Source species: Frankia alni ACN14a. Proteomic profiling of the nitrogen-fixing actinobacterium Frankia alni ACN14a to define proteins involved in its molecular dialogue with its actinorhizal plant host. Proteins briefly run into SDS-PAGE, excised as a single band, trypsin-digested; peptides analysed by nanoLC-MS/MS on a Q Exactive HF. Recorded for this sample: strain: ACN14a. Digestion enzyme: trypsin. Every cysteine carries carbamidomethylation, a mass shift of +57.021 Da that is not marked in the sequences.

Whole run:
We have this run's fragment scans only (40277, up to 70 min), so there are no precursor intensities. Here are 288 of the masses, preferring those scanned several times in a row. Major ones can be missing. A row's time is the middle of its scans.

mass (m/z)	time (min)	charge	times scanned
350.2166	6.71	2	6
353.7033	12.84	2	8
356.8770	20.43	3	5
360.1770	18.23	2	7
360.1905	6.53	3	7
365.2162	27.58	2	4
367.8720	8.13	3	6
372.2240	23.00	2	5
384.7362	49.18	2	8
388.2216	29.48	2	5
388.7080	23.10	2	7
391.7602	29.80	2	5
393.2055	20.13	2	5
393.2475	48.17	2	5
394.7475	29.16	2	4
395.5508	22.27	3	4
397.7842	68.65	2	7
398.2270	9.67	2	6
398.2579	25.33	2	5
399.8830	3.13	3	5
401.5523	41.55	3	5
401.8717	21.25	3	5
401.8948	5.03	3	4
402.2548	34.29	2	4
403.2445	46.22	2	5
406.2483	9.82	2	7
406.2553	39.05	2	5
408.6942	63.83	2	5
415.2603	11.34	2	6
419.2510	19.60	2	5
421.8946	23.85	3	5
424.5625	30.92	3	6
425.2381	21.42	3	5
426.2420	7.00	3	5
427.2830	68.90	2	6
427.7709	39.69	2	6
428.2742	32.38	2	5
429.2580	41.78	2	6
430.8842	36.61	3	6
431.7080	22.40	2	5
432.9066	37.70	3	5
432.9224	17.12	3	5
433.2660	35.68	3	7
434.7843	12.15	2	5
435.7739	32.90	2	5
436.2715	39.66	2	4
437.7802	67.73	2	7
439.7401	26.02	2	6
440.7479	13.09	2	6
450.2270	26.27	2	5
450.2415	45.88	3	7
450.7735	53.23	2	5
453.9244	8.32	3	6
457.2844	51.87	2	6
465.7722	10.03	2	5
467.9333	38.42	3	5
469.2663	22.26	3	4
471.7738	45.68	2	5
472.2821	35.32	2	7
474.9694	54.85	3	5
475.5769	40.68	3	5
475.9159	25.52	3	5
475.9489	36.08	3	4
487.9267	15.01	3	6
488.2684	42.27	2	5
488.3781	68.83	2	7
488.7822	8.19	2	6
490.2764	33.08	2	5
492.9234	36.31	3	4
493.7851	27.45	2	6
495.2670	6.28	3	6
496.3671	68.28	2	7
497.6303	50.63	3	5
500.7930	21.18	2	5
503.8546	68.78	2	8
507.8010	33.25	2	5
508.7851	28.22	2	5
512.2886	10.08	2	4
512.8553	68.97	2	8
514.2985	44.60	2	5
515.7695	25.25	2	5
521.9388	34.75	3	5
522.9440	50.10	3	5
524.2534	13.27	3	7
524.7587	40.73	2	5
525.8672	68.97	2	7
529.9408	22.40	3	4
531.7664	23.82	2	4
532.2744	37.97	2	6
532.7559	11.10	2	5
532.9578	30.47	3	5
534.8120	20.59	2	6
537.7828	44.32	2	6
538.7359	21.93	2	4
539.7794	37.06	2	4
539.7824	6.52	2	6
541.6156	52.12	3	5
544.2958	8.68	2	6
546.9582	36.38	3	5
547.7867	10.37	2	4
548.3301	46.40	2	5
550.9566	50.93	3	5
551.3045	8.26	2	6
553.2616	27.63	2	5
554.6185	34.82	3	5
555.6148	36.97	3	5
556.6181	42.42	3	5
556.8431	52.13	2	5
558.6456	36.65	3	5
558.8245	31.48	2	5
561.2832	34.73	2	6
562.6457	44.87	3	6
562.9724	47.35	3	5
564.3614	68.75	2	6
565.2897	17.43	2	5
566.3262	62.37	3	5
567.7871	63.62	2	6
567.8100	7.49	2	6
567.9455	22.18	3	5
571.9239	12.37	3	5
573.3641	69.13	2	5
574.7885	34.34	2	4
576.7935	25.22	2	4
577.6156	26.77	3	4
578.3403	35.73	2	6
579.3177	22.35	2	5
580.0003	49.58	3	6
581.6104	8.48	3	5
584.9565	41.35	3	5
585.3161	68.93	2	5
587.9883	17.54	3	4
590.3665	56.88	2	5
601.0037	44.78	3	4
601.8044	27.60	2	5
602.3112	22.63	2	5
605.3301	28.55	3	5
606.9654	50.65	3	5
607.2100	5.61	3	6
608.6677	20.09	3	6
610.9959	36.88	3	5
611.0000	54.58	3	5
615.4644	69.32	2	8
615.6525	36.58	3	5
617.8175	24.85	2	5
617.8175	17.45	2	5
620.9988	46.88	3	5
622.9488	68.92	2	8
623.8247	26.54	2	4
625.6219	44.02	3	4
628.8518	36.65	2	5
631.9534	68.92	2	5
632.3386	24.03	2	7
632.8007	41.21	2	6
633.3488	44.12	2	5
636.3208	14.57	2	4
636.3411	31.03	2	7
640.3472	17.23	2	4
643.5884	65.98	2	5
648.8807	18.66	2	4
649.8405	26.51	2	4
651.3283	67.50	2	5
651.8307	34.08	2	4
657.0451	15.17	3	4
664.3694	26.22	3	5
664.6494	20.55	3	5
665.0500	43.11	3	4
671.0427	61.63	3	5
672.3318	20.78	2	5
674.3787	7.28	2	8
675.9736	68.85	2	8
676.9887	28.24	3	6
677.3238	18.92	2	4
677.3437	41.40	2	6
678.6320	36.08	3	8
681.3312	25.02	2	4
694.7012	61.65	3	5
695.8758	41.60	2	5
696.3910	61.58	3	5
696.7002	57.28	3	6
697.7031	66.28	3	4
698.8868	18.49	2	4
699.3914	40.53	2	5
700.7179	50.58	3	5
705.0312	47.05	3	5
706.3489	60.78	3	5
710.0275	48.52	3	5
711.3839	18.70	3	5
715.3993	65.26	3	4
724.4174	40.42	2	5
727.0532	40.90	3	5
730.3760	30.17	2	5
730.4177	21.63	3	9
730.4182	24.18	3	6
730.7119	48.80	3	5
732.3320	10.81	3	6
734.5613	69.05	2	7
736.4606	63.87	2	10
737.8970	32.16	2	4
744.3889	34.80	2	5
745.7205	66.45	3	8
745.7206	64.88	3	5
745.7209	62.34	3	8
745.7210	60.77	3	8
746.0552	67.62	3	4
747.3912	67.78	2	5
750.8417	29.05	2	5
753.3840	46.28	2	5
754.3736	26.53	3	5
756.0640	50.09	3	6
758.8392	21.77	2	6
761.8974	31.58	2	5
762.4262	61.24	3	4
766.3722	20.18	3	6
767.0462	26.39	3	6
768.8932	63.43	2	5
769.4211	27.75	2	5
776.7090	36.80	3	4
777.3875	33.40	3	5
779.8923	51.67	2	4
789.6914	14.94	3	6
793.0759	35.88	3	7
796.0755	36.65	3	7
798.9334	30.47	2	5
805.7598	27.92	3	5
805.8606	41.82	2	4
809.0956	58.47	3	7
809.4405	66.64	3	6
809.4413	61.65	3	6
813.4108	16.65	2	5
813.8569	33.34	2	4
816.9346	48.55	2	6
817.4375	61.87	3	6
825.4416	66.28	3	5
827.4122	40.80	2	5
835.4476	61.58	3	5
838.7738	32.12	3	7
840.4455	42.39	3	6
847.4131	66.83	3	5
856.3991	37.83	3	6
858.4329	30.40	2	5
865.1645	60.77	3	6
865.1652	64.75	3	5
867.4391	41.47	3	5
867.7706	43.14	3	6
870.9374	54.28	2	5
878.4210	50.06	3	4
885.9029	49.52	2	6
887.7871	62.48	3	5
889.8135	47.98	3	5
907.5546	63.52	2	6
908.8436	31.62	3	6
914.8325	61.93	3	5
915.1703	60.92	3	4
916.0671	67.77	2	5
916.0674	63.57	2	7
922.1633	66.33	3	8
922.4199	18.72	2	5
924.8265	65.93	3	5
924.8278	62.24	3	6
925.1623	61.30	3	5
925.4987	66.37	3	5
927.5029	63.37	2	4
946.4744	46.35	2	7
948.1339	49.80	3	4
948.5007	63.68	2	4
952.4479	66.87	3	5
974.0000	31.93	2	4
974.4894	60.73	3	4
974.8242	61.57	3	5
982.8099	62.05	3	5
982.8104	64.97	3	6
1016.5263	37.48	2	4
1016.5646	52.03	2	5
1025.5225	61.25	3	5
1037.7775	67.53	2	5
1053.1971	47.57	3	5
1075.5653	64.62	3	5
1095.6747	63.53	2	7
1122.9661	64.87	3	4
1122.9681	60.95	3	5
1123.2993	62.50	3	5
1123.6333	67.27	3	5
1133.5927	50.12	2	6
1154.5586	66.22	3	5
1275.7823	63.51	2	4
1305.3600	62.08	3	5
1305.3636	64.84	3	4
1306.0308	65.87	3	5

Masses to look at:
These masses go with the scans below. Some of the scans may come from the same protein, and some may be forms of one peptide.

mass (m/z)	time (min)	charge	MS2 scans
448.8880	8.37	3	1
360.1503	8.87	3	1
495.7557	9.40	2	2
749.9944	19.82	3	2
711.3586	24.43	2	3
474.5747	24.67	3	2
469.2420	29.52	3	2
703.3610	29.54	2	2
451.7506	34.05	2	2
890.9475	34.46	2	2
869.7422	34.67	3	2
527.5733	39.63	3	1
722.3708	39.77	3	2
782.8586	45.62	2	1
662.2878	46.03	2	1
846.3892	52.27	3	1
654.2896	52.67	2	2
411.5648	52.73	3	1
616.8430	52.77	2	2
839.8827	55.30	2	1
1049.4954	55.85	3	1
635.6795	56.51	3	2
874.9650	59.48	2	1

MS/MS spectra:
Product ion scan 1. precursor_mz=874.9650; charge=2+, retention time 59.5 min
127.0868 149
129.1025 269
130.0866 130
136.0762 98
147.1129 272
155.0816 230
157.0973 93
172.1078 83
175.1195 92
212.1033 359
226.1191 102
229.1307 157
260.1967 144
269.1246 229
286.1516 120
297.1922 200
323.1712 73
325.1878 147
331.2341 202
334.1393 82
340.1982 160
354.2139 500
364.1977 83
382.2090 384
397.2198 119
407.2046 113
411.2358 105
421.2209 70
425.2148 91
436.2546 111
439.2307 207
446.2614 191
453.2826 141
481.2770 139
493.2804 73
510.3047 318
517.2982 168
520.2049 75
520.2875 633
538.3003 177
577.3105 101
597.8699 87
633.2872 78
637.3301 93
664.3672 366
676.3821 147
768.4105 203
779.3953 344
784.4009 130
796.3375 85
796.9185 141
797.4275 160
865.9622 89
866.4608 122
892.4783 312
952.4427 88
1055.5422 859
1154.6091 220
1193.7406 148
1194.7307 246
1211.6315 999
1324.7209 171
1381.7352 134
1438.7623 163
Possible identities:
1) GVGPGGLGVYLDFADAIK [0.99]
Source protein: succinate dehydrogenase (sdhA, Q0RE27)
Ions assigned:
127.0868  internal GP-28
129.1025  a2
130.0866  y1-17
136.0762  Y immonium
147.1129  y1
155.0816  internal GP
157.0973  b2
212.1033  internal GPG
260.1967  y2
269.1246  internal GPGG
325.1878  internal PGGL
331.2341  y3
334.1393  internal DFA
382.2090  internal PGGLG
397.2198  a6
407.2046  b6-18
425.2148  b6
446.2614  y4
481.2770  internal PGGLGV
510.3047  a7
517.2982  y5
520.2875  b7-18
538.3003  b7
577.3105  b8-18
664.3672  y6
676.3821  b9-18
768.4105  y15^2
779.3953  y7
796.9185  y16^2
797.4275  y16^2+i
865.9622  precursor-18^2
866.4608  precursor-18^2+i
892.4783  y8
1055.5422  y9
1154.6091  y10
1211.6315  y11
1324.7209  y12
1381.7352  y13
1438.7623  y14

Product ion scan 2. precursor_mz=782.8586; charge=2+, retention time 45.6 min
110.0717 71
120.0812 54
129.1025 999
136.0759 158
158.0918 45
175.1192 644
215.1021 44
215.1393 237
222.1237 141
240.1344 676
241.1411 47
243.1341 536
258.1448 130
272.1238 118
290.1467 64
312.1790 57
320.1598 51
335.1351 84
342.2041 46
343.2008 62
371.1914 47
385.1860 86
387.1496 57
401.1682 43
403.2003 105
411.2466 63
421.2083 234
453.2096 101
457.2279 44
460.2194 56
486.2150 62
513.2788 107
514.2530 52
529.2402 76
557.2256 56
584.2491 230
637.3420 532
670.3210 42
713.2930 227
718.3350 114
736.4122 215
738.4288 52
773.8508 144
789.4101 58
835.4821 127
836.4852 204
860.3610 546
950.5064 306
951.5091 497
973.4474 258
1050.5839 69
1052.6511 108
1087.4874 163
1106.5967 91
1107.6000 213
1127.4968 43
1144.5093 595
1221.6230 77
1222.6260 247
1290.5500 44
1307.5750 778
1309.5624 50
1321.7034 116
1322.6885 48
Possible identities:
1) EKYGNLFEMYDR [0.99]
Source protein: succinate dehydrogenase (sdhA, Q0RE27)
Ions assigned:
120.0812  F immonium
136.0759  Y immonium
158.0918  y1-17
175.1192  y1
240.1344  b2-18
258.1448  b2
290.1467  y2
335.1351  internal YGN
403.2003  b3-18
421.2083  b3
453.2096  y3
460.2194  b4-18
584.2491  y4
713.2930  y5
718.3350  y11^2
773.8508  precursor-18^2
860.3610  y6
973.4474  y7
1087.4874  y8
1144.5093  y9
1290.5500  y10-17
1307.5750  y10
Further peaks fit a co-eluting peptide: IEVDGVDVVPEVHR (2+), giving b2 243.1341, y2 312.1790, b3 342.2041, y3 411.2466, b4 457.2279, b5 514.2530, y5 637.3420, y6 736.4122, y7 835.4821, y8 950.5064, y10 1106.5967, y11 1221.6230

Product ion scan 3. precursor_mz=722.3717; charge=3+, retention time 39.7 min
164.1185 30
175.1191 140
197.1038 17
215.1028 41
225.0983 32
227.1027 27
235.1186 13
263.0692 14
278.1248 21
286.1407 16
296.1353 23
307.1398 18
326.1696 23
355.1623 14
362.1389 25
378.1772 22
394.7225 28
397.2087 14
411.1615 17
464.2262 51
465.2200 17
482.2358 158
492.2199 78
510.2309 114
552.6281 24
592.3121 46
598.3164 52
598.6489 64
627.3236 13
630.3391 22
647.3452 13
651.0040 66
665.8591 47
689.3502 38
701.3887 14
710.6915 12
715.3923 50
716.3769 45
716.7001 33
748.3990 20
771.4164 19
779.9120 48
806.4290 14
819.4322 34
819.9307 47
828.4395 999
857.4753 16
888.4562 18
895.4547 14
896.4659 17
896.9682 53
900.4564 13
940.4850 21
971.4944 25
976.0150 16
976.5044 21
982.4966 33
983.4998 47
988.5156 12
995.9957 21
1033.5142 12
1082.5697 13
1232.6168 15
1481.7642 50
Possible identities:
1) VDASHPEVAATVAEATGRLDR [0.99]
Source protein: succinate dehydrogenase (sdhA, Q0RE27)
Ions assigned:
175.1191  y1
197.1038  internal SH-28
215.1028  b2
225.0983  internal SH
227.1027  internal PE
235.1186  internal HP
278.1248  internal ASH-18
286.1407  b3
296.1353  internal ASH
326.1696  internal PEV
355.1623  b4-18
394.7225  y7^2
397.2087  internal PEVA
411.1615  internal DASH
482.2358  a5
492.2199  b5-18
510.2309  b5
627.3236  y18^3
630.3391  y12^2
651.0040  y19^3
665.8591  y13^2
689.3502  y20^3
715.3923  y14^2
716.7001  precursor-17^3
771.4164  y7-17
779.9120  y15^2
819.4322  y16-18^2
819.9307  y16-17^2
828.4395  y16^2
888.4562  y17-17^2
896.9682  y17^2
900.4564  y8-17
940.4850  y18^2
971.4944  y9-17
988.5156  y9
995.9957  b20^2
1033.5142  y20^2

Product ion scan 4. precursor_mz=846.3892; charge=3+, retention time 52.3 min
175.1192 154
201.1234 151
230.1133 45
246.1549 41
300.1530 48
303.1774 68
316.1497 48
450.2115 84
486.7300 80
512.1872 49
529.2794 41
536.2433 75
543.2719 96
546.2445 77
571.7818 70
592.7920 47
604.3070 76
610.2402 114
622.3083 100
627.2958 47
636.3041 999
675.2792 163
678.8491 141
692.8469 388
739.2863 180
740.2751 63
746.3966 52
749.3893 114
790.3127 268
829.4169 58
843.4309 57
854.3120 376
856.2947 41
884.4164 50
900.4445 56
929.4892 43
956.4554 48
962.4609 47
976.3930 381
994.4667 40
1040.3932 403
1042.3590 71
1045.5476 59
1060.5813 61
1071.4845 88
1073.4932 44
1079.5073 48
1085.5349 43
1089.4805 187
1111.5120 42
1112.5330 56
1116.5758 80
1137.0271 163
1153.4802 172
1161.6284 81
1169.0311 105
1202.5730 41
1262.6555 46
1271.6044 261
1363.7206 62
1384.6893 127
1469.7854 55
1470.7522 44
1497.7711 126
Possible identities:
1) TVDSFHRELGEILWDECGM[+15.9949]AR [0.99]
Source protein: succinate dehydrogenase (sdhA, Q0RE27)
Ions assigned:
175.1192  y1
201.1234  b2
246.1549  y2
300.1530  internal ELG
316.1497  b3
450.2115  y4
486.7300  b8^2
512.1872  y8-17^2
543.2719  b9^2
546.2445  y5-64
571.7818  b10^2
610.2402  y5
627.2958  b11-18^2
636.3041  b11^2
692.8469  b12^2
739.2863  y6
749.3893  b13^2
790.3127  y7-64
854.3120  y7
962.4609  y16-64^2
976.3930  y8-64
994.4667  y16^2
1040.3932  y8
1079.5073  y18-64^2
1085.5349  b9
1089.4805  y9-64
1111.5120  y18^2
1137.0271  y19-64^2
1153.4802  y9
1169.0311  y19^2
1271.6044  b11
1384.6893  b12
1497.7711  b13

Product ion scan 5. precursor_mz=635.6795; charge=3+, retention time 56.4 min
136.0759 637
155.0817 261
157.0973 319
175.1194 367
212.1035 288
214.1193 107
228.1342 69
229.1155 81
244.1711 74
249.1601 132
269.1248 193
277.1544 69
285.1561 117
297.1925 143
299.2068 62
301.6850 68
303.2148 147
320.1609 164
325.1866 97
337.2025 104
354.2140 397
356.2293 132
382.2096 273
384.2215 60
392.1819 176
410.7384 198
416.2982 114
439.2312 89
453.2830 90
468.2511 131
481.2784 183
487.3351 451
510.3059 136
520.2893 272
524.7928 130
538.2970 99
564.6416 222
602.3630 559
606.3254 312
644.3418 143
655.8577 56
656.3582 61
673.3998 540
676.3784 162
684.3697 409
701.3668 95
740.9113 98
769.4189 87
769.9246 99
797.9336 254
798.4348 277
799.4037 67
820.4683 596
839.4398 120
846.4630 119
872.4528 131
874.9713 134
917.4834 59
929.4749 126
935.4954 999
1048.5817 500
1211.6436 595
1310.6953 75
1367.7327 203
Against scan 1, the neutral mass is about 156.10 Da heavier. Recurring here: that scan's b2 and b7. Shifted by that mass: scan 1's y1 to 303.2148 (y2 here), y2 to 416.2982 (y3 here), y3 to 487.3351 (y4 here), y4 to 602.3630 (y5 here), y5 to 673.3998 (y6 here).
Possible identities:
1) GVGPGGLGVYLDFADAIKR [0.99]
Source protein: succinate dehydrogenase (sdhA, Q0RE27)
Ions assigned:
136.0759  Y immonium
155.0817  internal GP
157.0973  b2
175.1194  y1
212.1035  internal GPG
214.1193  b3
228.1342  internal GGL
244.1711  y4^2
249.1601  internal YL-28
269.1248  internal GPGG
277.1544  internal YL
285.1561  internal GGLG
301.6850  y5^2
303.2148  y2
320.1609  internal GVY
325.1866  internal PGGL
337.2025  y6^2
382.2096  internal PGGLG
392.1819  internal YLD
410.7384  y7^2
416.2982  y3
468.2511  y8^2
481.2784  internal PGGLGV
487.3351  y4
510.3059  a7
520.2893  b7-18
524.7928  y9^2
538.2970  b7
564.6416  y16^3
602.3630  y5
606.3254  y10^2
655.8577  y11^2
656.3582  y11^2+i
673.3998  y6
676.3784  b9-18
684.3697  y12^2
740.9113  y13^2
769.4189  y14^2
769.9246  y14^2+i
797.9336  y15^2
798.4348  y15^2+i
820.4683  y7
839.4398  b10-18
846.4630  y16^2
874.9713  y17^2
917.4834  y8-18
935.4954  y8
1048.5817  y9
1211.6436  y10
1367.7327  y12

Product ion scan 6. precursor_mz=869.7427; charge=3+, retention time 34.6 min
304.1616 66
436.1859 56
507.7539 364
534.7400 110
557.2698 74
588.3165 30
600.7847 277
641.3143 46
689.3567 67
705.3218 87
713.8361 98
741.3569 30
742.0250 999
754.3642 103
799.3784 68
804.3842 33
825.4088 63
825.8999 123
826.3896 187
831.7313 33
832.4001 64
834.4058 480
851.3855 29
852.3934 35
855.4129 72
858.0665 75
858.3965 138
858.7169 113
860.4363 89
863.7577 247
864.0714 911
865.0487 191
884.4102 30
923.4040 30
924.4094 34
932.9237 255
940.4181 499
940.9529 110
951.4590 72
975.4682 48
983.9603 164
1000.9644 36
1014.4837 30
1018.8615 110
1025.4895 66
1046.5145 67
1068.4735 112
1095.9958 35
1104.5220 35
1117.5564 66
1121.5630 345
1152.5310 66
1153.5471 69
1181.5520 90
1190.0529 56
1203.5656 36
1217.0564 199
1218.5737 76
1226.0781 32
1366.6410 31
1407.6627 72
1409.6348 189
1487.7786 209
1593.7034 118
Possible identities:
1) NPGDTRSPDQIPEADRDYYLER [0.99]
Source protein: succinate dehydrogenase (sdhA, Q0RE27)
Ions assigned:
304.1616  y2
507.7539  y7^2
534.7400  b10^2
600.7847  y9^2
705.3218  y11-17^2
713.8361  y11^2
799.3784  y20^3
825.4088  y13-18^2
825.8999  y13-17^2
831.7313  y21^3
834.4058  y13^2
858.3965  y6
864.0714  precursor-17^3
924.4094  b17-17^2
932.9237  b17^2
940.4181  b9
983.9603  y16^2
1014.4837  y7
1068.4735  b10
1095.9958  b19^2
1152.5310  b20^2
1181.5520  b11
1190.0529  y20-17^2
1217.0564  b21^2
1407.6627  b13
1409.6348  y11-17
1593.7034  b15

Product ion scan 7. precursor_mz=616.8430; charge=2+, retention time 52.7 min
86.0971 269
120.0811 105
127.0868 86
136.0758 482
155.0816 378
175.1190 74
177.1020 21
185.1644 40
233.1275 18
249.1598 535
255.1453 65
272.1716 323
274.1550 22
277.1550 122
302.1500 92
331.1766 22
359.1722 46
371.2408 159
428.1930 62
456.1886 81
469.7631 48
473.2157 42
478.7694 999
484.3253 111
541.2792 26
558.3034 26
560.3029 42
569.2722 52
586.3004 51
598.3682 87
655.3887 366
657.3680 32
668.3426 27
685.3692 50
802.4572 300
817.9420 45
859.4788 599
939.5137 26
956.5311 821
Possible identities:
1) IYPGFGNLVPR [0.99]
Source protein: succinate dehydrogenase (sdhA, Q0RE27)
Ions assigned:
86.0971  L/I immonium
120.0811  F immonium
127.0868  internal PG-28
136.0758  Y immonium
155.0816  internal PG
175.1190  y1
249.1598  a2
255.1453  y2-17
272.1716  y2
277.1550  b2
302.1500  internal PGF
359.1722  internal PGFG
371.2408  y3
473.2157  internal PGFGN
478.7694  y9^2
484.3253  y4
560.3029  y10^2
586.3004  internal PGFGNL
598.3682  y5
655.3887  y6
802.4572  y7
859.4788  y8
939.5137  y9-17
956.5311  y9

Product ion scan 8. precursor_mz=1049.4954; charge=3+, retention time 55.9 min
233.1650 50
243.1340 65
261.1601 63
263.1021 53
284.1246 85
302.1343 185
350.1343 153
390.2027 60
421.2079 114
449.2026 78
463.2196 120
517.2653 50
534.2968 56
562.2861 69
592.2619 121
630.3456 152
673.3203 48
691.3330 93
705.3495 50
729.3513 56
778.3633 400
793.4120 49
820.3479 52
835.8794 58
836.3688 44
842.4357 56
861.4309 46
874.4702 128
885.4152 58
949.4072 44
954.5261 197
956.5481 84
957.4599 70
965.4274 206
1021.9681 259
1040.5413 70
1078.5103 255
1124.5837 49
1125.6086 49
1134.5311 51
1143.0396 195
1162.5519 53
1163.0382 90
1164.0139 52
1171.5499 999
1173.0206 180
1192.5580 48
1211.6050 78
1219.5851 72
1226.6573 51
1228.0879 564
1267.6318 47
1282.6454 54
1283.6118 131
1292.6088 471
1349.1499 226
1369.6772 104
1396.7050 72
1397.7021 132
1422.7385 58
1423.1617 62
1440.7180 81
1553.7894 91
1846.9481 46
Possible identities:
1) VSDFLELGELLCVDALHREESCGGHFR with an M+1 precursor [0.99]
Source protein: succinate dehydrogenase (sdhA, Q0RE27)
Ions assigned:
233.1650  internal FL-28
243.1340  internal LE
261.1601  internal FL
263.1021  internal DF
284.1246  b3-18
302.1343  b3
350.1343  internal SDF
390.2027  internal FLE
421.2079  a4
449.2026  b4
463.2196  internal SDFL
534.2968  a5
562.2861  b5
673.3203  b6-18
691.3330  b6
778.3633  y13^2
820.3479  y7
835.8794  y14^2
861.4309  b8
885.4152  y15^2
949.4072  y8
965.4274  y16^2
1021.9681  y17^2
1078.5103  y18^2
1134.5311  y19-17^2
1143.0396  y19^2
1162.5519  y20-18^2
1163.0382  y20-17^2
1171.5499  y20^2
1219.5851  y21-17^2
1228.0879  y21^2
1283.6118  y22-18^2
1292.6088  y22^2
1349.1499  y23^2

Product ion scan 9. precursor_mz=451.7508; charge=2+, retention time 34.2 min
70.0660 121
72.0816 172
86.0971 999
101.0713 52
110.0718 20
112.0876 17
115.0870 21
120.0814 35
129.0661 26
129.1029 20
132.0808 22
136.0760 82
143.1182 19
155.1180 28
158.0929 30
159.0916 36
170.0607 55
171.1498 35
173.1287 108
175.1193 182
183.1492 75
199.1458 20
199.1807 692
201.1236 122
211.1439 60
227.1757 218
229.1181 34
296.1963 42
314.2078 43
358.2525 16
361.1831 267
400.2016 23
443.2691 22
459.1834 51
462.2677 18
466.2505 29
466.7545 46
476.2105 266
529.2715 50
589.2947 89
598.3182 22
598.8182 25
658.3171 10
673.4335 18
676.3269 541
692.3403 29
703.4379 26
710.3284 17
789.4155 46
Possible identities:
1) LLSIDGER [0.99]
Source protein: succinate dehydrogenase (sdhA, Q0RE27)
Ions assigned:
86.0971  L/I immonium
112.0876  R-17 immonium
158.0929  y1-17
173.1287  internal LS-28
175.1193  y1
199.1807  a2
201.1236  internal LS
227.1757  b2
229.1181  internal ID
296.1963  b3-18
314.2078  b3
361.1831  y3
459.1834  y4-17
476.2105  y4
589.2947  y5
658.3171  y6-18
676.3269  y6
789.4155  y7

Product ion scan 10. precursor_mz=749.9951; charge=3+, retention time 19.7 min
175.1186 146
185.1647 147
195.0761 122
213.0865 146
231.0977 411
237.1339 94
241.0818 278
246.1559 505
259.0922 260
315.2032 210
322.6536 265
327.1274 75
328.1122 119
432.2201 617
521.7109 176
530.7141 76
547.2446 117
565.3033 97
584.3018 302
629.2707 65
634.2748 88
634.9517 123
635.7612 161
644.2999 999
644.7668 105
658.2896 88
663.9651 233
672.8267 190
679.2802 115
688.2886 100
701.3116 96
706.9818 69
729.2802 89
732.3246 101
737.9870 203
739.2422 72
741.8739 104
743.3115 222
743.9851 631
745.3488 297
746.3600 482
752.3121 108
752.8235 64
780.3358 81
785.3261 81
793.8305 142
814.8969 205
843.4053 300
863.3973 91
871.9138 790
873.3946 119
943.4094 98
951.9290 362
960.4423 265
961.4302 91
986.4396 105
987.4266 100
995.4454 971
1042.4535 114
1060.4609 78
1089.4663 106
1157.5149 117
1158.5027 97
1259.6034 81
Possible identities:
1) EESCGGHFRVESQTPDGEAR [0.99]
Source protein: succinate dehydrogenase (sdhA, Q0RE27)
Ions assigned:
175.1186  y1
213.0865  internal PD
231.0977  a2
241.0818  b2-18
246.1559  y2
259.0922  b2
322.6536  y6^2
328.1122  b3-18
432.2201  y4
521.7109  b9-18^2
530.7141  b9^2
547.2446  y5
634.9517  y17^3
635.7612  b11-18^2
644.2999  y6
644.7668  b11^2
663.9651  y18^3
672.8267  y12^2
679.2802  b12-18^2
688.2886  b12^2
706.9818  y19^3
739.2422  b7-18
743.3115  b13-18^2
743.9851  precursor-18^3
745.3488  y7
746.3600  y13^2
752.3121  b13^2
793.8305  b14-18^2
814.8969  y14^2
843.4053  y15^2
863.3973  y16-17^2
871.9138  y16^2
873.3946  y8
943.4094  y9-17
951.9290  y17^2
960.4423  y9
986.4396  y18-18^2
995.4454  y18^2
1089.4663  y10

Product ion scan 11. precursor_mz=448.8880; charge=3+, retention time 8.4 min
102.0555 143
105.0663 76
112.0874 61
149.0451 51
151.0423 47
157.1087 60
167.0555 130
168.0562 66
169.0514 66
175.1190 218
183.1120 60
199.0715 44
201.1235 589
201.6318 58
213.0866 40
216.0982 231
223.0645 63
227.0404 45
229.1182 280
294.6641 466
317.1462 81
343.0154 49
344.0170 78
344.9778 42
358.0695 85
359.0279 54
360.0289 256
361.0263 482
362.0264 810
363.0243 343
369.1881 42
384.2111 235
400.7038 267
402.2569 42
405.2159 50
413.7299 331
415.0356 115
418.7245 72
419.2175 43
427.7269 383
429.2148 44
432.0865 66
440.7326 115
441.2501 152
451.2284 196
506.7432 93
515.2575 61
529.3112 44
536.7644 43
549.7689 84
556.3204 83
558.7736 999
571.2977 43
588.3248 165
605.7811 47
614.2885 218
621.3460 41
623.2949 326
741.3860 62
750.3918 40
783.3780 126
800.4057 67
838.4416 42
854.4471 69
Possible identities:
1) VESQTPDGEARR [0.99]
Source protein: succinate dehydrogenase (sdhA, Q0RE27)
Ions assigned:
102.0555  E immonium
112.0874  R-17 immonium
157.1087  y1-18
175.1190  y1
201.1235  a2
201.6318  y3^2
213.0866  internal PD
216.0982  internal SQ
229.1182  b2
294.6641  y5^2
317.1462  internal SQT
400.7038  y7^2
402.2569  y3
451.2284  y8^2
506.7432  y9-17^2
515.2575  y9^2
549.7689  y10-18^2
558.7736  y10^2
571.2977  y5-17
588.3248  y5
614.2885  y11-18^2
623.2949  y11^2
783.3780  y7-17
800.4057  y7

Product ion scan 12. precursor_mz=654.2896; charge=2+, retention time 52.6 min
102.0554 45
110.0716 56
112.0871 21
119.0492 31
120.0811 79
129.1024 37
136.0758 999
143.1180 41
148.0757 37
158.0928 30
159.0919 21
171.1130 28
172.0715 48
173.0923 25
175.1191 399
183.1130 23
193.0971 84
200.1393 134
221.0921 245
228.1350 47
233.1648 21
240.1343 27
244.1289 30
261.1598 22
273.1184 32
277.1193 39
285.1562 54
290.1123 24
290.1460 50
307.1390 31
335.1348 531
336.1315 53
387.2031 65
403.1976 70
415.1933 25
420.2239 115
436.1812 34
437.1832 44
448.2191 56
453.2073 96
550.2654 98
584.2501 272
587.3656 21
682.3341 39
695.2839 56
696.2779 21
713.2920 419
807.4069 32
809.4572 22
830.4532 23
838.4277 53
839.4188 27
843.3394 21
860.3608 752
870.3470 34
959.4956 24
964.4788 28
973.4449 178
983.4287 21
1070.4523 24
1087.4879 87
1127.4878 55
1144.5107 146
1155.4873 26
Relative to scan 2, the neutral mass is about 257.14 Da lighter. Shared peaks include that scan's y2, y3, y4, y5, y6, y7, y8 and y9.
Possible identities:
1) YGNLFEMYDR [0.99]
Source protein: succinate dehydrogenase (sdhA, Q0RE27)
Ions assigned:
102.0554  E immonium
112.0871  R-17 immonium
120.0811  F immonium
136.0758  Y immonium
158.0928  y1-17
172.0715  internal GN
175.1191  y1
193.0971  a2
200.1393  internal NL-28
221.0921  b2
228.1350  internal NL
233.1648  internal LF-28
261.1598  internal LF
273.1184  y2-17
277.1193  internal FE
285.1562  internal GNL
290.1460  y2
307.1390  a3
335.1348  b3
420.2239  a4
436.1812  y3-17
448.2191  b4
453.2073  y3
584.2501  y4
695.2839  y5-18
713.2920  y5
843.3394  y6-17
860.3608  y6
973.4449  y7
1070.4523  y8-17
1087.4879  y8
1127.4878  y9-17
1144.5107  y9

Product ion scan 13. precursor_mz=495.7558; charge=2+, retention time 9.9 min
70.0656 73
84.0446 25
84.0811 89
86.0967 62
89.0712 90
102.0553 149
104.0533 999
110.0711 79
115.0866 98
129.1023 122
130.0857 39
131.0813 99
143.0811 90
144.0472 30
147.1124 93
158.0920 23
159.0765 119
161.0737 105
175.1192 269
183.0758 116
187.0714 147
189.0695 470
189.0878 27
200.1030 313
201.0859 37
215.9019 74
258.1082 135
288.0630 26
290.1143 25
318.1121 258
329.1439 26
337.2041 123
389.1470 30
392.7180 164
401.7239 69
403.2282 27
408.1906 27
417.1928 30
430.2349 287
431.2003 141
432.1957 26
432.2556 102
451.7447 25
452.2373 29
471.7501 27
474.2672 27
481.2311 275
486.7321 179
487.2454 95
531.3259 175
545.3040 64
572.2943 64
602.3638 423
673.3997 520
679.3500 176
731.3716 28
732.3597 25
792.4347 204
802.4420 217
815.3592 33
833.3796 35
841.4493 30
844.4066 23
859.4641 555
Possible identities:
1) MGEAAVREK [0.99]
Source protein: succinate dehydrogenase (sdhA, Q0RE27)
Ions assigned:
84.0446  E-18 immonium
84.0811  K-17 immonium
102.0553  E immonium
104.0533  M immonium
115.0866  internal AA-28
129.1023  y1-18
130.0857  y1-17
143.0811  internal AA
147.1124  y1
159.0765  internal GE-28
161.0737  a2
183.0758  internal EA-18
187.0714  internal GE
189.0695  b2
201.0859  internal EA
258.1082  internal GEA
290.1143  a3
318.1121  b3
329.1439  internal GEAA
337.2041  y6^2
389.1470  b4
392.7180  y7-18^2
401.7239  y7^2
430.2349  y8^2
432.2556  y3
487.2454  precursor-17^2
531.3259  y4
602.3638  y5
673.3997  y6
802.4420  y7
841.4493  y8-18
844.4066  b8
859.4641  y8

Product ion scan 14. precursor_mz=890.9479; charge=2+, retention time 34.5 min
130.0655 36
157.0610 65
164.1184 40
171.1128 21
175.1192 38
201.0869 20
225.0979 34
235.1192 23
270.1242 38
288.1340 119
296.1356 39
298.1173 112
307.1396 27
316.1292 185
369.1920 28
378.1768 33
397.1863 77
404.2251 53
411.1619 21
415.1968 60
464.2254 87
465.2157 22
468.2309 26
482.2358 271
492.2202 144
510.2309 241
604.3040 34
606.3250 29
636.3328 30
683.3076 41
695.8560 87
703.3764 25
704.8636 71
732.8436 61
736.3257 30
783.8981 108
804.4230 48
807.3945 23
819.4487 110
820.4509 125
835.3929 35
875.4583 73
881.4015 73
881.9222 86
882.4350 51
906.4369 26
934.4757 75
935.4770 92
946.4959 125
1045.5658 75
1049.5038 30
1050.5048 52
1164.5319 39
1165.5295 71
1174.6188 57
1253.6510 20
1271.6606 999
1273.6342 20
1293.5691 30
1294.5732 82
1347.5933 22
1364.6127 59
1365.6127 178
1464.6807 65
Compared with scan 3, this peptide measures about 384.21 Da lighter. Recurring here: scan 3's b5 and y1. Moved by the same mass, divided by the ion's charge: that scan's y9 to 604.3040 (y6 here), y16^2 to 636.3328 (y13^2 here), y17^2 to 704.8636 (y14^2 here).
Possible identities:
1) VDASHPEVAATVAEATGR [0.99]
Source protein: succinate dehydrogenase (sdhA, Q0RE27)
Ions assigned:
171.1128  internal VA
175.1192  y1
201.0869  internal AE
225.0979  internal SH
235.1192  internal HP
296.1356  internal ASH
404.2251  y4
411.1619  internal DASH
482.2358  a5
492.2202  b5-18
510.2309  b5
604.3040  y6
636.3328  y13^2
695.8560  y14-18^2
703.3764  y7
704.8636  y14^2
736.3257  b7
783.8981  y16^2
804.4230  y8
835.3929  b8
875.4583  y9
882.4350  precursor-17^2
906.4369  b9
946.4959  y10
1045.5658  y11
1253.6510  y13-18
1271.6606  y13

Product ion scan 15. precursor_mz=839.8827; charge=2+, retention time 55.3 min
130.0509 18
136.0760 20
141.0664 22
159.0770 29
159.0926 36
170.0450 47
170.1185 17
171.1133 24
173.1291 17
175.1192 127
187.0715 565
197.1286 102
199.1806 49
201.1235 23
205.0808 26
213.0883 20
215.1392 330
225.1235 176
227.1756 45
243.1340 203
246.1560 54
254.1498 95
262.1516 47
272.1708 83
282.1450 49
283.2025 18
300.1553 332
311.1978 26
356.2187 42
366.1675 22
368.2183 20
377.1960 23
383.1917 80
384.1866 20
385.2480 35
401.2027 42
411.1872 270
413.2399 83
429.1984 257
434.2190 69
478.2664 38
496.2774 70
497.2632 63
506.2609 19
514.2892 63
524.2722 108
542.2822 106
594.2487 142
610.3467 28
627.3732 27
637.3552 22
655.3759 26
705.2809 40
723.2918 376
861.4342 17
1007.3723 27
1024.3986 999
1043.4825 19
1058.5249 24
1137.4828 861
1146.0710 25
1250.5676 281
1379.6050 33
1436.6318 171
Possible identities:
1) ELGEILWDECGMAR [0.99]
Source protein: succinate dehydrogenase (sdhA, Q0RE27)
Ions assigned:
159.0770  internal GE-28
159.0926  W immonium
171.1133  internal LG
175.1192  y1
187.0715  internal GE
199.1806  internal IL-28
215.1392  a2
225.1235  b2-18
227.1756  internal IL
243.1340  b2
246.1560  y2
282.1450  b3-18
300.1553  b3
356.2187  internal EIL
377.1960  y3
401.2027  a4
411.1872  b4-18
413.2399  internal LGEI
429.1984  b4
434.2190  y4
514.2892  a5
524.2722  b5-18
542.2822  b5
594.2487  y5
637.3552  b6-18
705.2809  y6-18
723.2918  y6
1007.3723  y8-17
1024.3986  y8
1137.4828  y9
1250.5676  y10
1379.6050  y11
1436.6318  y12

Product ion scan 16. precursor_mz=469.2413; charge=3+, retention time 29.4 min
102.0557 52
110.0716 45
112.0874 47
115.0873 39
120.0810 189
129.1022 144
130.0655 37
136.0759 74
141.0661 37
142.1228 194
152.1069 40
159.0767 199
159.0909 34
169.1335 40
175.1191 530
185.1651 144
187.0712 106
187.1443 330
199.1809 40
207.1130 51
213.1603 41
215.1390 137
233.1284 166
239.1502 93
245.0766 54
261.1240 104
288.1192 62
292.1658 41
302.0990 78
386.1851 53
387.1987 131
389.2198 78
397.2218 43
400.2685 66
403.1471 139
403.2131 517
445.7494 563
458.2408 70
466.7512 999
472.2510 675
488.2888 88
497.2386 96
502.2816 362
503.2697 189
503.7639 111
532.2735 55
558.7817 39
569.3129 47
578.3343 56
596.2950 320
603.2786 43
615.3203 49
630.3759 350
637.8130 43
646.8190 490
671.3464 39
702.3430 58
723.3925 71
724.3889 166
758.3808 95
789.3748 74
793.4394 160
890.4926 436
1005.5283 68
Possible identities:
1) ITGEDPYKVPMR [0.99]
Source protein: succinate dehydrogenase (sdhA, Q0RE27)
Ions assigned:
102.0557  E immonium
112.0874  R-17 immonium
136.0759  Y immonium
141.0661  internal TG-18
159.0767  internal TG
175.1191  y1
187.0712  internal GE
187.1443  a2
215.1390  b2
233.1284  internal PY-28
245.0766  internal ED
261.1240  internal PY
288.1192  internal TGE
292.1658  internal YK
302.0990  internal GED
386.1851  y3-17
389.2198  internal PYK
397.2218  y6^2
403.1471  internal TGED
403.2131  y3
445.7494  y7^2
488.2888  internal PYKV
502.2816  y4
558.7817  y9-18^2
596.2950  y10^2
630.3759  y5
637.8130  y11-18^2
646.8190  y11^2
793.4394  y6
890.4926  y7
1005.5283  y8

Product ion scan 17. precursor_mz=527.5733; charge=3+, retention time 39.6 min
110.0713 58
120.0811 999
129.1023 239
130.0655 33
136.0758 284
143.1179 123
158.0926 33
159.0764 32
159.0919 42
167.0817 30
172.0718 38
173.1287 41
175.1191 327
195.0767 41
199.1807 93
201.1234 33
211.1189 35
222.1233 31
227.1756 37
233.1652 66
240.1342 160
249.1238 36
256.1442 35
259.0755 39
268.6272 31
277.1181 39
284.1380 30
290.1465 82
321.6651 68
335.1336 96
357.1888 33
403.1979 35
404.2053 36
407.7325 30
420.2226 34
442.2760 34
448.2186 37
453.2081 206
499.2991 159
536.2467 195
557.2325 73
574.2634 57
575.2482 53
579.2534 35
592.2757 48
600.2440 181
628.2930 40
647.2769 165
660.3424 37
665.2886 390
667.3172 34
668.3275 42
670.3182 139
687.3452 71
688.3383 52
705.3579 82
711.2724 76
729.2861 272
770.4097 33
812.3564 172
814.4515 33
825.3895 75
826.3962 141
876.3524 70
Against scan 2, this peptide measures about 16.00 Da heavier. The peaks in common include that scan's y1, y2 and y3. Shifted by that mass: that scan's y4 to 600.2440, y5 to 729.2861, y6 to 876.3524.
Possible identities:
1) EKYGNLFEM[+15.9949]YDR [0.99]
Source protein: succinate dehydrogenase (sdhA, Q0RE27)
Ions assigned:
120.0811  F immonium
136.0758  Y immonium
158.0926  y1-17
172.0718  internal GN
175.1191  y1
240.1342  b2-18
249.1238  internal FE-28
277.1181  internal FE
290.1465  y2
335.1336  internal YGN
403.1979  b3-18
448.2186  internal YGNL
453.2081  y3
536.2467  y4-64
574.2634  b5-18
575.2482  b5-17
592.2757  b5
600.2440  y4
665.2886  y5-64
687.3452  b6-18
688.3383  b6-17
705.3579  b6
711.2724  y5-18
729.2861  y5
812.3564  y6-64
876.3524  y6

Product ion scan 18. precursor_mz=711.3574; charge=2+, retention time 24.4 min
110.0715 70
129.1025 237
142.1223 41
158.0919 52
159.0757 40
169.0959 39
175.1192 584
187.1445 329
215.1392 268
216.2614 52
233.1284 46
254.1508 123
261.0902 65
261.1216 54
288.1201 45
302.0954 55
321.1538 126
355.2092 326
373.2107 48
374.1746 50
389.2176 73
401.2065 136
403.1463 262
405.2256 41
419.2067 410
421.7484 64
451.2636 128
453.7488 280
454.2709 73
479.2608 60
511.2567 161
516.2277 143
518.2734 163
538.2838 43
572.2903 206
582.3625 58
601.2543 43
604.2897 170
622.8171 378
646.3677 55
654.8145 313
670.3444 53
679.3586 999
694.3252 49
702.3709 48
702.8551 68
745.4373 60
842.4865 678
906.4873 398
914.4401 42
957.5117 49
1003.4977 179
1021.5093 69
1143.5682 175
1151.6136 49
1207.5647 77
Against scan 16, the neutral mass is about 16.00 Da heavier. Shared peaks include that scan's b2 and y1. Shifted by that mass, divided by the ion's charge: that scan's y3 to 419.2067, y4 to 518.2734, y5 to 646.3677, y6^2 to 405.2256, y7 to 906.4873.
Possible identities:
1) ITGEDPYKVPM[+15.9949]R [0.99]
Source protein: succinate dehydrogenase (sdhA, Q0RE27)
Ions assigned:
158.0919  y1-17
159.0757  internal TG
175.1192  y1
187.1445  a2
215.1392  b2
233.1284  internal PY-28
254.1508  b3-18
261.1216  internal PY
288.1201  internal TGE
302.0954  internal GED
355.2092  y3-64
389.2176  internal PYK
401.2065  b4
403.1463  internal TGED
405.2256  y6^2
419.2067  y3
421.7484  y7-64^2
453.7488  y7^2
479.2608  y8-64^2
511.2567  y8^2
516.2277  b5
518.2734  y4
572.2903  y10-64^2
604.2897  y10^2
622.8171  y11-64^2
646.3677  y5
654.8145  y11^2
679.3586  precursor-64^2
702.8551  precursor-17^2
745.4373  y6-64
842.4865  y7-64
906.4873  y7
957.5117  y8-64
1003.4977  b9
1021.5093  y8
1143.5682  y10-64
1207.5647  y10

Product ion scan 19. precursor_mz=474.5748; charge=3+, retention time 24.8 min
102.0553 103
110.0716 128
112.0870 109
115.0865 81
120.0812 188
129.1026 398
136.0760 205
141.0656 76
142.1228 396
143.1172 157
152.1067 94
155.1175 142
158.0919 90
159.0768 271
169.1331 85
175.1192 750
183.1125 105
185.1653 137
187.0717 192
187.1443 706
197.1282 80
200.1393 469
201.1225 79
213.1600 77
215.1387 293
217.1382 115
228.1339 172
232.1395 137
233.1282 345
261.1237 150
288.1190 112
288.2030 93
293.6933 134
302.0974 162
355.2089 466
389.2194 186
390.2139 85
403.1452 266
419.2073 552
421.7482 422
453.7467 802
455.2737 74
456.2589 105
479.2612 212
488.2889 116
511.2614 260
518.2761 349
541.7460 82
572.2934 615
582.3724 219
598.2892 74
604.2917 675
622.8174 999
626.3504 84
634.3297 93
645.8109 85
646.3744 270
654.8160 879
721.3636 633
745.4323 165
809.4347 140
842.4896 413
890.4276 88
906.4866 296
The same neutral mass as scan 18, at another charge and at about the same time. Shared peaks include that scan's y3, y4, y5, y7, y7^2, y8^2, y10^2 and y11^2.
Possible identities:
1) ITGEDPYKVPM[+15.9949]R [0.99]
Source protein: succinate dehydrogenase (sdhA, Q0RE27)
Ions assigned:
102.0553  E immonium
112.0870  R-17 immonium
136.0760  Y immonium
158.0919  y1-17
175.1192  y1
187.1443  a2
197.1282  b2-18
215.1387  b2
288.1190  internal TGE
302.0974  internal GED
355.2089  y3-64
389.2194  internal PYK
403.1452  internal TGED
419.2073  y3
421.7482  y7-64^2
453.7467  y7^2
479.2612  y8-64^2
488.2889  internal PYKV
511.2614  y8^2
518.2761  y4
572.2934  y10-64^2
582.3724  y5-64
604.2917  y10^2
622.8174  y11-64^2
645.8109  y11-18^2
646.3744  y5
654.8160  y11^2
745.4323  y6-64
809.4347  y6
842.4896  y7-64
906.4866  y7

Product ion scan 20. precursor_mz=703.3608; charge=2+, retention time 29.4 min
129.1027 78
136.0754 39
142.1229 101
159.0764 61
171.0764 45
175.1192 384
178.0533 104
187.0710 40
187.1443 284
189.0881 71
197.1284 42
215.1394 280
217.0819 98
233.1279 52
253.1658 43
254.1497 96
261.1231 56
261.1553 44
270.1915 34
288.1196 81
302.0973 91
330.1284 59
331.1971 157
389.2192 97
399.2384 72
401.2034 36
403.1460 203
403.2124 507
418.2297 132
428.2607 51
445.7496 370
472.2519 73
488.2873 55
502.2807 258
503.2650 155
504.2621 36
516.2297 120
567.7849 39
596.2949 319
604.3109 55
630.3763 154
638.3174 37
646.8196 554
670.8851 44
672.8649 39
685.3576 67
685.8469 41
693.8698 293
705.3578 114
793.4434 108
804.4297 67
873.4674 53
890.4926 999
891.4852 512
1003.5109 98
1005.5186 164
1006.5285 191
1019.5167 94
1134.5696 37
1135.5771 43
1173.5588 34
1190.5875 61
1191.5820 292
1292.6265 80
Same neutral mass as scan 16, in a different charge state and at about the same time. The peaks in common include that scan's y4, y5, y6, y7, y7^2, y8, y10^2 and y11^2.
Possible identities:
1) ITGEDPYKVPMR [0.99]
Source protein: succinate dehydrogenase (sdhA, Q0RE27)
Ions assigned:
136.0754  Y immonium
159.0764  internal TG
175.1192  y1
187.0710  internal GE
187.1443  a2
197.1284  b2-18
215.1394  b2
233.1279  internal PY-28
254.1497  b3-18
261.1231  internal PY
288.1196  internal TGE
302.0973  internal GED
389.2192  internal PYK
401.2034  b4
403.1460  internal TGED
403.2124  y3
445.7496  y7^2
488.2873  internal PYKV
502.2807  y4
503.2650  y8^2
516.2297  b5
567.7849  y9^2
596.2949  y10^2
630.3763  y5
646.8196  y11^2
793.4434  y6
873.4674  y7-17
890.4926  y7
1003.5109  b9
1005.5186  y8
1006.5285  y8+i
1134.5696  y9
1135.5771  y9+i
1191.5820  y10
1292.6265  y11

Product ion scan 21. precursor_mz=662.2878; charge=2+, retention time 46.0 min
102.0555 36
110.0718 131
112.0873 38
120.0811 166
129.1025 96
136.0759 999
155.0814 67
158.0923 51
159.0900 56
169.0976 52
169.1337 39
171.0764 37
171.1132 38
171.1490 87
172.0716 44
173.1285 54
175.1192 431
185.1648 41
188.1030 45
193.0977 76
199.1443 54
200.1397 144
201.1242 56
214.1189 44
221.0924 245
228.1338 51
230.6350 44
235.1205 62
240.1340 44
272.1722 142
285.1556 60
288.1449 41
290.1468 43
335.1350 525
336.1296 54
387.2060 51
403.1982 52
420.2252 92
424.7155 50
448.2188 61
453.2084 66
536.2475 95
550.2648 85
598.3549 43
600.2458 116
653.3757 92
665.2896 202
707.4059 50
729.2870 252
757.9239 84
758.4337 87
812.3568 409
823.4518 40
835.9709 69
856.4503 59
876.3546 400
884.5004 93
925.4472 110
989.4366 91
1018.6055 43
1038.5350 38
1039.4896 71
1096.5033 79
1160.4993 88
Against scan 12, this peptide measures about 16.00 Da heavier. The peaks in common include scan 12's b2, b3, b4, y1, y2 and y3. Shifted by that mass: that scan's y4 to 600.2458, y5 to 729.2870, y6 to 876.3546, y7 to 989.4366, y9 to 1160.4993.
Possible identities:
1) YGNLFEM[+15.9949]YDR [0.99]
Source protein: succinate dehydrogenase (sdhA, Q0RE27)
Ions assigned:
102.0555  E immonium
112.0873  R-17 immonium
120.0811  F immonium
136.0759  Y immonium
158.0923  y1-17
172.0716  internal GN
175.1192  y1
193.0977  a2
200.1397  internal NL-28
221.0924  b2
228.1338  internal NL
285.1556  internal GNL
290.1468  y2
335.1350  b3
420.2252  a4
448.2188  b4
453.2084  y3
536.2475  y4-64
600.2458  y4
665.2896  y5-64
729.2870  y5
812.3568  y6-64
876.3546  y6
925.4472  y7-64
989.4366  y7
1039.4896  y8-64
1096.5033  y9-64
1160.4993  y9

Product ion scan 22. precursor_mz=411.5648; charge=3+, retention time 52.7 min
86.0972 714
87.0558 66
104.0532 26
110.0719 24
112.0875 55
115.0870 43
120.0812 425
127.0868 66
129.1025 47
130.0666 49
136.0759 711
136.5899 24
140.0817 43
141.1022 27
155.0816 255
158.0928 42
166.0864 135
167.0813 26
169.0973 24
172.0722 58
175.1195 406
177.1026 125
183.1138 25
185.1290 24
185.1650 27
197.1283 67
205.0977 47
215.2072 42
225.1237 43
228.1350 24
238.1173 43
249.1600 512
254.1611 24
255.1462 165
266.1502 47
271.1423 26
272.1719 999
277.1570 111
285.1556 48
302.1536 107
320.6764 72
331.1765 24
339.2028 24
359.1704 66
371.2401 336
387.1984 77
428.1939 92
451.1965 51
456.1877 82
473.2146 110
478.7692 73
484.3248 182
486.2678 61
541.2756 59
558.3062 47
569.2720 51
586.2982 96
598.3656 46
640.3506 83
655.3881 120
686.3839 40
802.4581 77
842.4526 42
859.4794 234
Same neutral mass as scan 7, at another charge and at about the same time. Recurring here: scan 7's y2, y3, y4, y5, y6, y7, y8 and y9^2.
Possible identities:
1) IYPGFGNLVPR [0.99]
Source protein: succinate dehydrogenase (sdhA, Q0RE27)
Ions assigned:
86.0972  L/I immonium
87.0558  N immonium
112.0875  R-17 immonium
120.0812  F immonium
127.0868  internal PG-28
136.0759  Y immonium
136.5899  y2^2
155.0816  internal PG
158.0928  y1-17
172.0722  internal GN
175.1195  y1
177.1026  internal GF-28
197.1283  internal VP
205.0977  internal GF
228.1350  internal NL
249.1600  a2
254.1611  y2-18
255.1462  y2-17
272.1719  y2
277.1570  b2
285.1556  internal GNL
359.1704  internal PGFG
371.2401  y3
473.2146  internal PGFGN
478.7692  y9^2
484.3248  y4
586.2982  internal PGFGNL
598.3656  y5
655.3881  y6
802.4581  y7
842.4526  y8-17
859.4794  y8

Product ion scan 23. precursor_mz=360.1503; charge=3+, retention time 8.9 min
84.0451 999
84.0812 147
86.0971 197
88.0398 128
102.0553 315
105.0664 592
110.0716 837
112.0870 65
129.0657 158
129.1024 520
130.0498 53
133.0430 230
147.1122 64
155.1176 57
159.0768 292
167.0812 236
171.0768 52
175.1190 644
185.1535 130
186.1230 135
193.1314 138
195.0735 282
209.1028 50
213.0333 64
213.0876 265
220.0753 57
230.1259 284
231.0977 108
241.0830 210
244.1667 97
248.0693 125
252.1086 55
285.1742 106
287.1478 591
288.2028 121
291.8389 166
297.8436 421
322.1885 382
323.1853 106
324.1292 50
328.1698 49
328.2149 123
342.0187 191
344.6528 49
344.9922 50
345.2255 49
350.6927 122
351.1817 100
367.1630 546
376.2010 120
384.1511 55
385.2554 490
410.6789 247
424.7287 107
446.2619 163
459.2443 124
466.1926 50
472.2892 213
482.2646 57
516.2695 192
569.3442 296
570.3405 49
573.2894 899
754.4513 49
Relative to scan 10, this peptide measures about 1169.53 Da lighter. Shared peaks include that scan's y1. Moved by the same mass, divided by the ion's charge: that scan's y14^2 to 230.1259 (y3^2 here), y16^2 to 287.1478 (y5^2 here), y17^2 to 367.1630 (y6^2 here), y18^2 to 410.6789 (y7^2 here).
Possible identities:
1) EESCGGHFR [0.99]
Source protein: succinate dehydrogenase (sdhA, Q0RE27)
Ions assigned:
84.0451  E-18 immonium
102.0553  a1
110.0716  H immonium
112.0870  R-17 immonium
133.0430  C(cam) immonium
175.1190  y1
230.1259  y3^2
231.0977  a2
241.0830  b2-18
252.1086  internal GGH
287.1478  y5^2
322.1885  y2
367.1630  y6^2
410.6789  y7^2
459.2443  y3
466.1926  y8-18^2
516.2695  y4
573.2894  y5
Further peaks fit a co-eluting peptide: DAHGKPSPLR (3+), giving y2 288.2028, b3 324.1292, y3 385.2554, y4 472.2892, y7 754.4513

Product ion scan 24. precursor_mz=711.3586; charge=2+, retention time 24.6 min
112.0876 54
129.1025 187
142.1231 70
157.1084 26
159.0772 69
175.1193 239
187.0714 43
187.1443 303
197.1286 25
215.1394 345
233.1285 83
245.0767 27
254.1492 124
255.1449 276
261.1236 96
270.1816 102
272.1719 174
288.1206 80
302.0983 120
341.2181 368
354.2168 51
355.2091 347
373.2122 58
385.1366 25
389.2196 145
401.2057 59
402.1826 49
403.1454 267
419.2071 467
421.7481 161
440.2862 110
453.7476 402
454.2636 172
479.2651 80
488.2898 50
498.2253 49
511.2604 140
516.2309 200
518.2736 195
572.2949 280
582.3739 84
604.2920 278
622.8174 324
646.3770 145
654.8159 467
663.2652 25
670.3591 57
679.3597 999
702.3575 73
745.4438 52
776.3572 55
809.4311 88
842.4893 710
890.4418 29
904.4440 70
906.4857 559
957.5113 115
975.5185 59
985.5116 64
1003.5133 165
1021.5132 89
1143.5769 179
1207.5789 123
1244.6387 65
Same neutral mass as scan 19, in a different charge state and at about the same time. The peaks in common include that scan's y4, y5, y6, y7, y7^2, y8^2, y10^2 and y11^2.
Possible identities:
1) ITGEDPYKVPM[+15.9949]R [0.99]
Source protein: succinate dehydrogenase (sdhA, Q0RE27)
Ions assigned:
112.0876  R-17 immonium
157.1084  y1-18
159.0772  internal TG
175.1193  y1
187.0714  internal GE
187.1443  a2
197.1286  b2-18
215.1394  b2
233.1285  internal PY-28
245.0767  internal ED
254.1492  b3-18
261.1236  internal PY
288.1206  internal TGE
302.0983  internal GED
355.2091  y3-64
389.2196  internal PYK
401.2057  b4
402.1826  y3-17
403.1454  internal TGED
419.2071  y3
421.7481  y7-64^2
453.7476  y7^2
479.2651  y8-64^2
488.2898  internal PYKV
498.2253  b5-18
511.2604  y8^2
516.2309  b5
518.2736  y4
572.2949  y10-64^2
582.3739  y5-64
604.2920  y10^2
622.8174  y11-64^2
646.3770  y5
654.8159  y11^2
679.3597  precursor-64^2
702.3575  precursor-18^2
776.3572  b7
809.4311  y6
842.4893  y7-64
904.4440  b8
906.4857  y7
957.5113  y8-64
975.5185  a9
985.5116  b9-18
1003.5133  b9
1021.5132  y8
1143.5769  y10-64
1207.5789  y10

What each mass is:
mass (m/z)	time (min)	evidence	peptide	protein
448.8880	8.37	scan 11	VESQTPDGEARR	sdhA
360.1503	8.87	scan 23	EESCGGHFR	sdhA
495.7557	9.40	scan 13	MGEAAVREK	sdhA
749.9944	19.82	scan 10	EESCGGHFRVESQTPDGEAR	sdhA
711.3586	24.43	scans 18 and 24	ITGEDPYKVPM[+15.9949]R	sdhA
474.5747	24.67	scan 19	ITGEDPYKVPM[+15.9949]R	sdhA
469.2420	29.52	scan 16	ITGEDPYKVPMR	sdhA
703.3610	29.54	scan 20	ITGEDPYKVPMR	sdhA
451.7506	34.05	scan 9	LLSIDGER	sdhA
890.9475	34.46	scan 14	VDASHPEVAATVAEATGR	sdhA
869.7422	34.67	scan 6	NPGDTRSPDQIPEADRDYYLER	sdhA
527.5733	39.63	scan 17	EKYGNLFEM[+15.9949]YDR	sdhA
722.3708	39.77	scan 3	VDASHPEVAATVAEATGRLDR	sdhA
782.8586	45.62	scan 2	EKYGNLFEMYDR	sdhA
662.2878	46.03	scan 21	YGNLFEM[+15.9949]YDR	sdhA
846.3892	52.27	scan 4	TVDSFHRELGEILWDECGM[+15.9949]AR	sdhA
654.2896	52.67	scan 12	YGNLFEMYDR	sdhA
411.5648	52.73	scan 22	IYPGFGNLVPR	sdhA
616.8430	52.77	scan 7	IYPGFGNLVPR	sdhA
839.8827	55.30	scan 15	ELGEILWDECGMAR	sdhA
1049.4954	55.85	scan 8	VSDFLELGELLCVDALHREESCGGHFR with an M+1 precursor	sdhA
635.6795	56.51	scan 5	GVGPGGLGVYLDFADAIKR	sdhA
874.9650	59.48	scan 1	GVGPGGLGVYLDFADAIK	sdhA

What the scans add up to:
- Scans 1, 2, 3, 4, 5, 6, 7, 8, 9, 10, 11, 12, 13, 14, 15, 16, 17, 18, 19, 20, 21, 22, 23 and 24: 17 peptides of succinate dehydrogenase (sdhA, Q0RE27). These scans cover residues 306-338, 354-403, 476-525 and 567-605 of its 645 residues.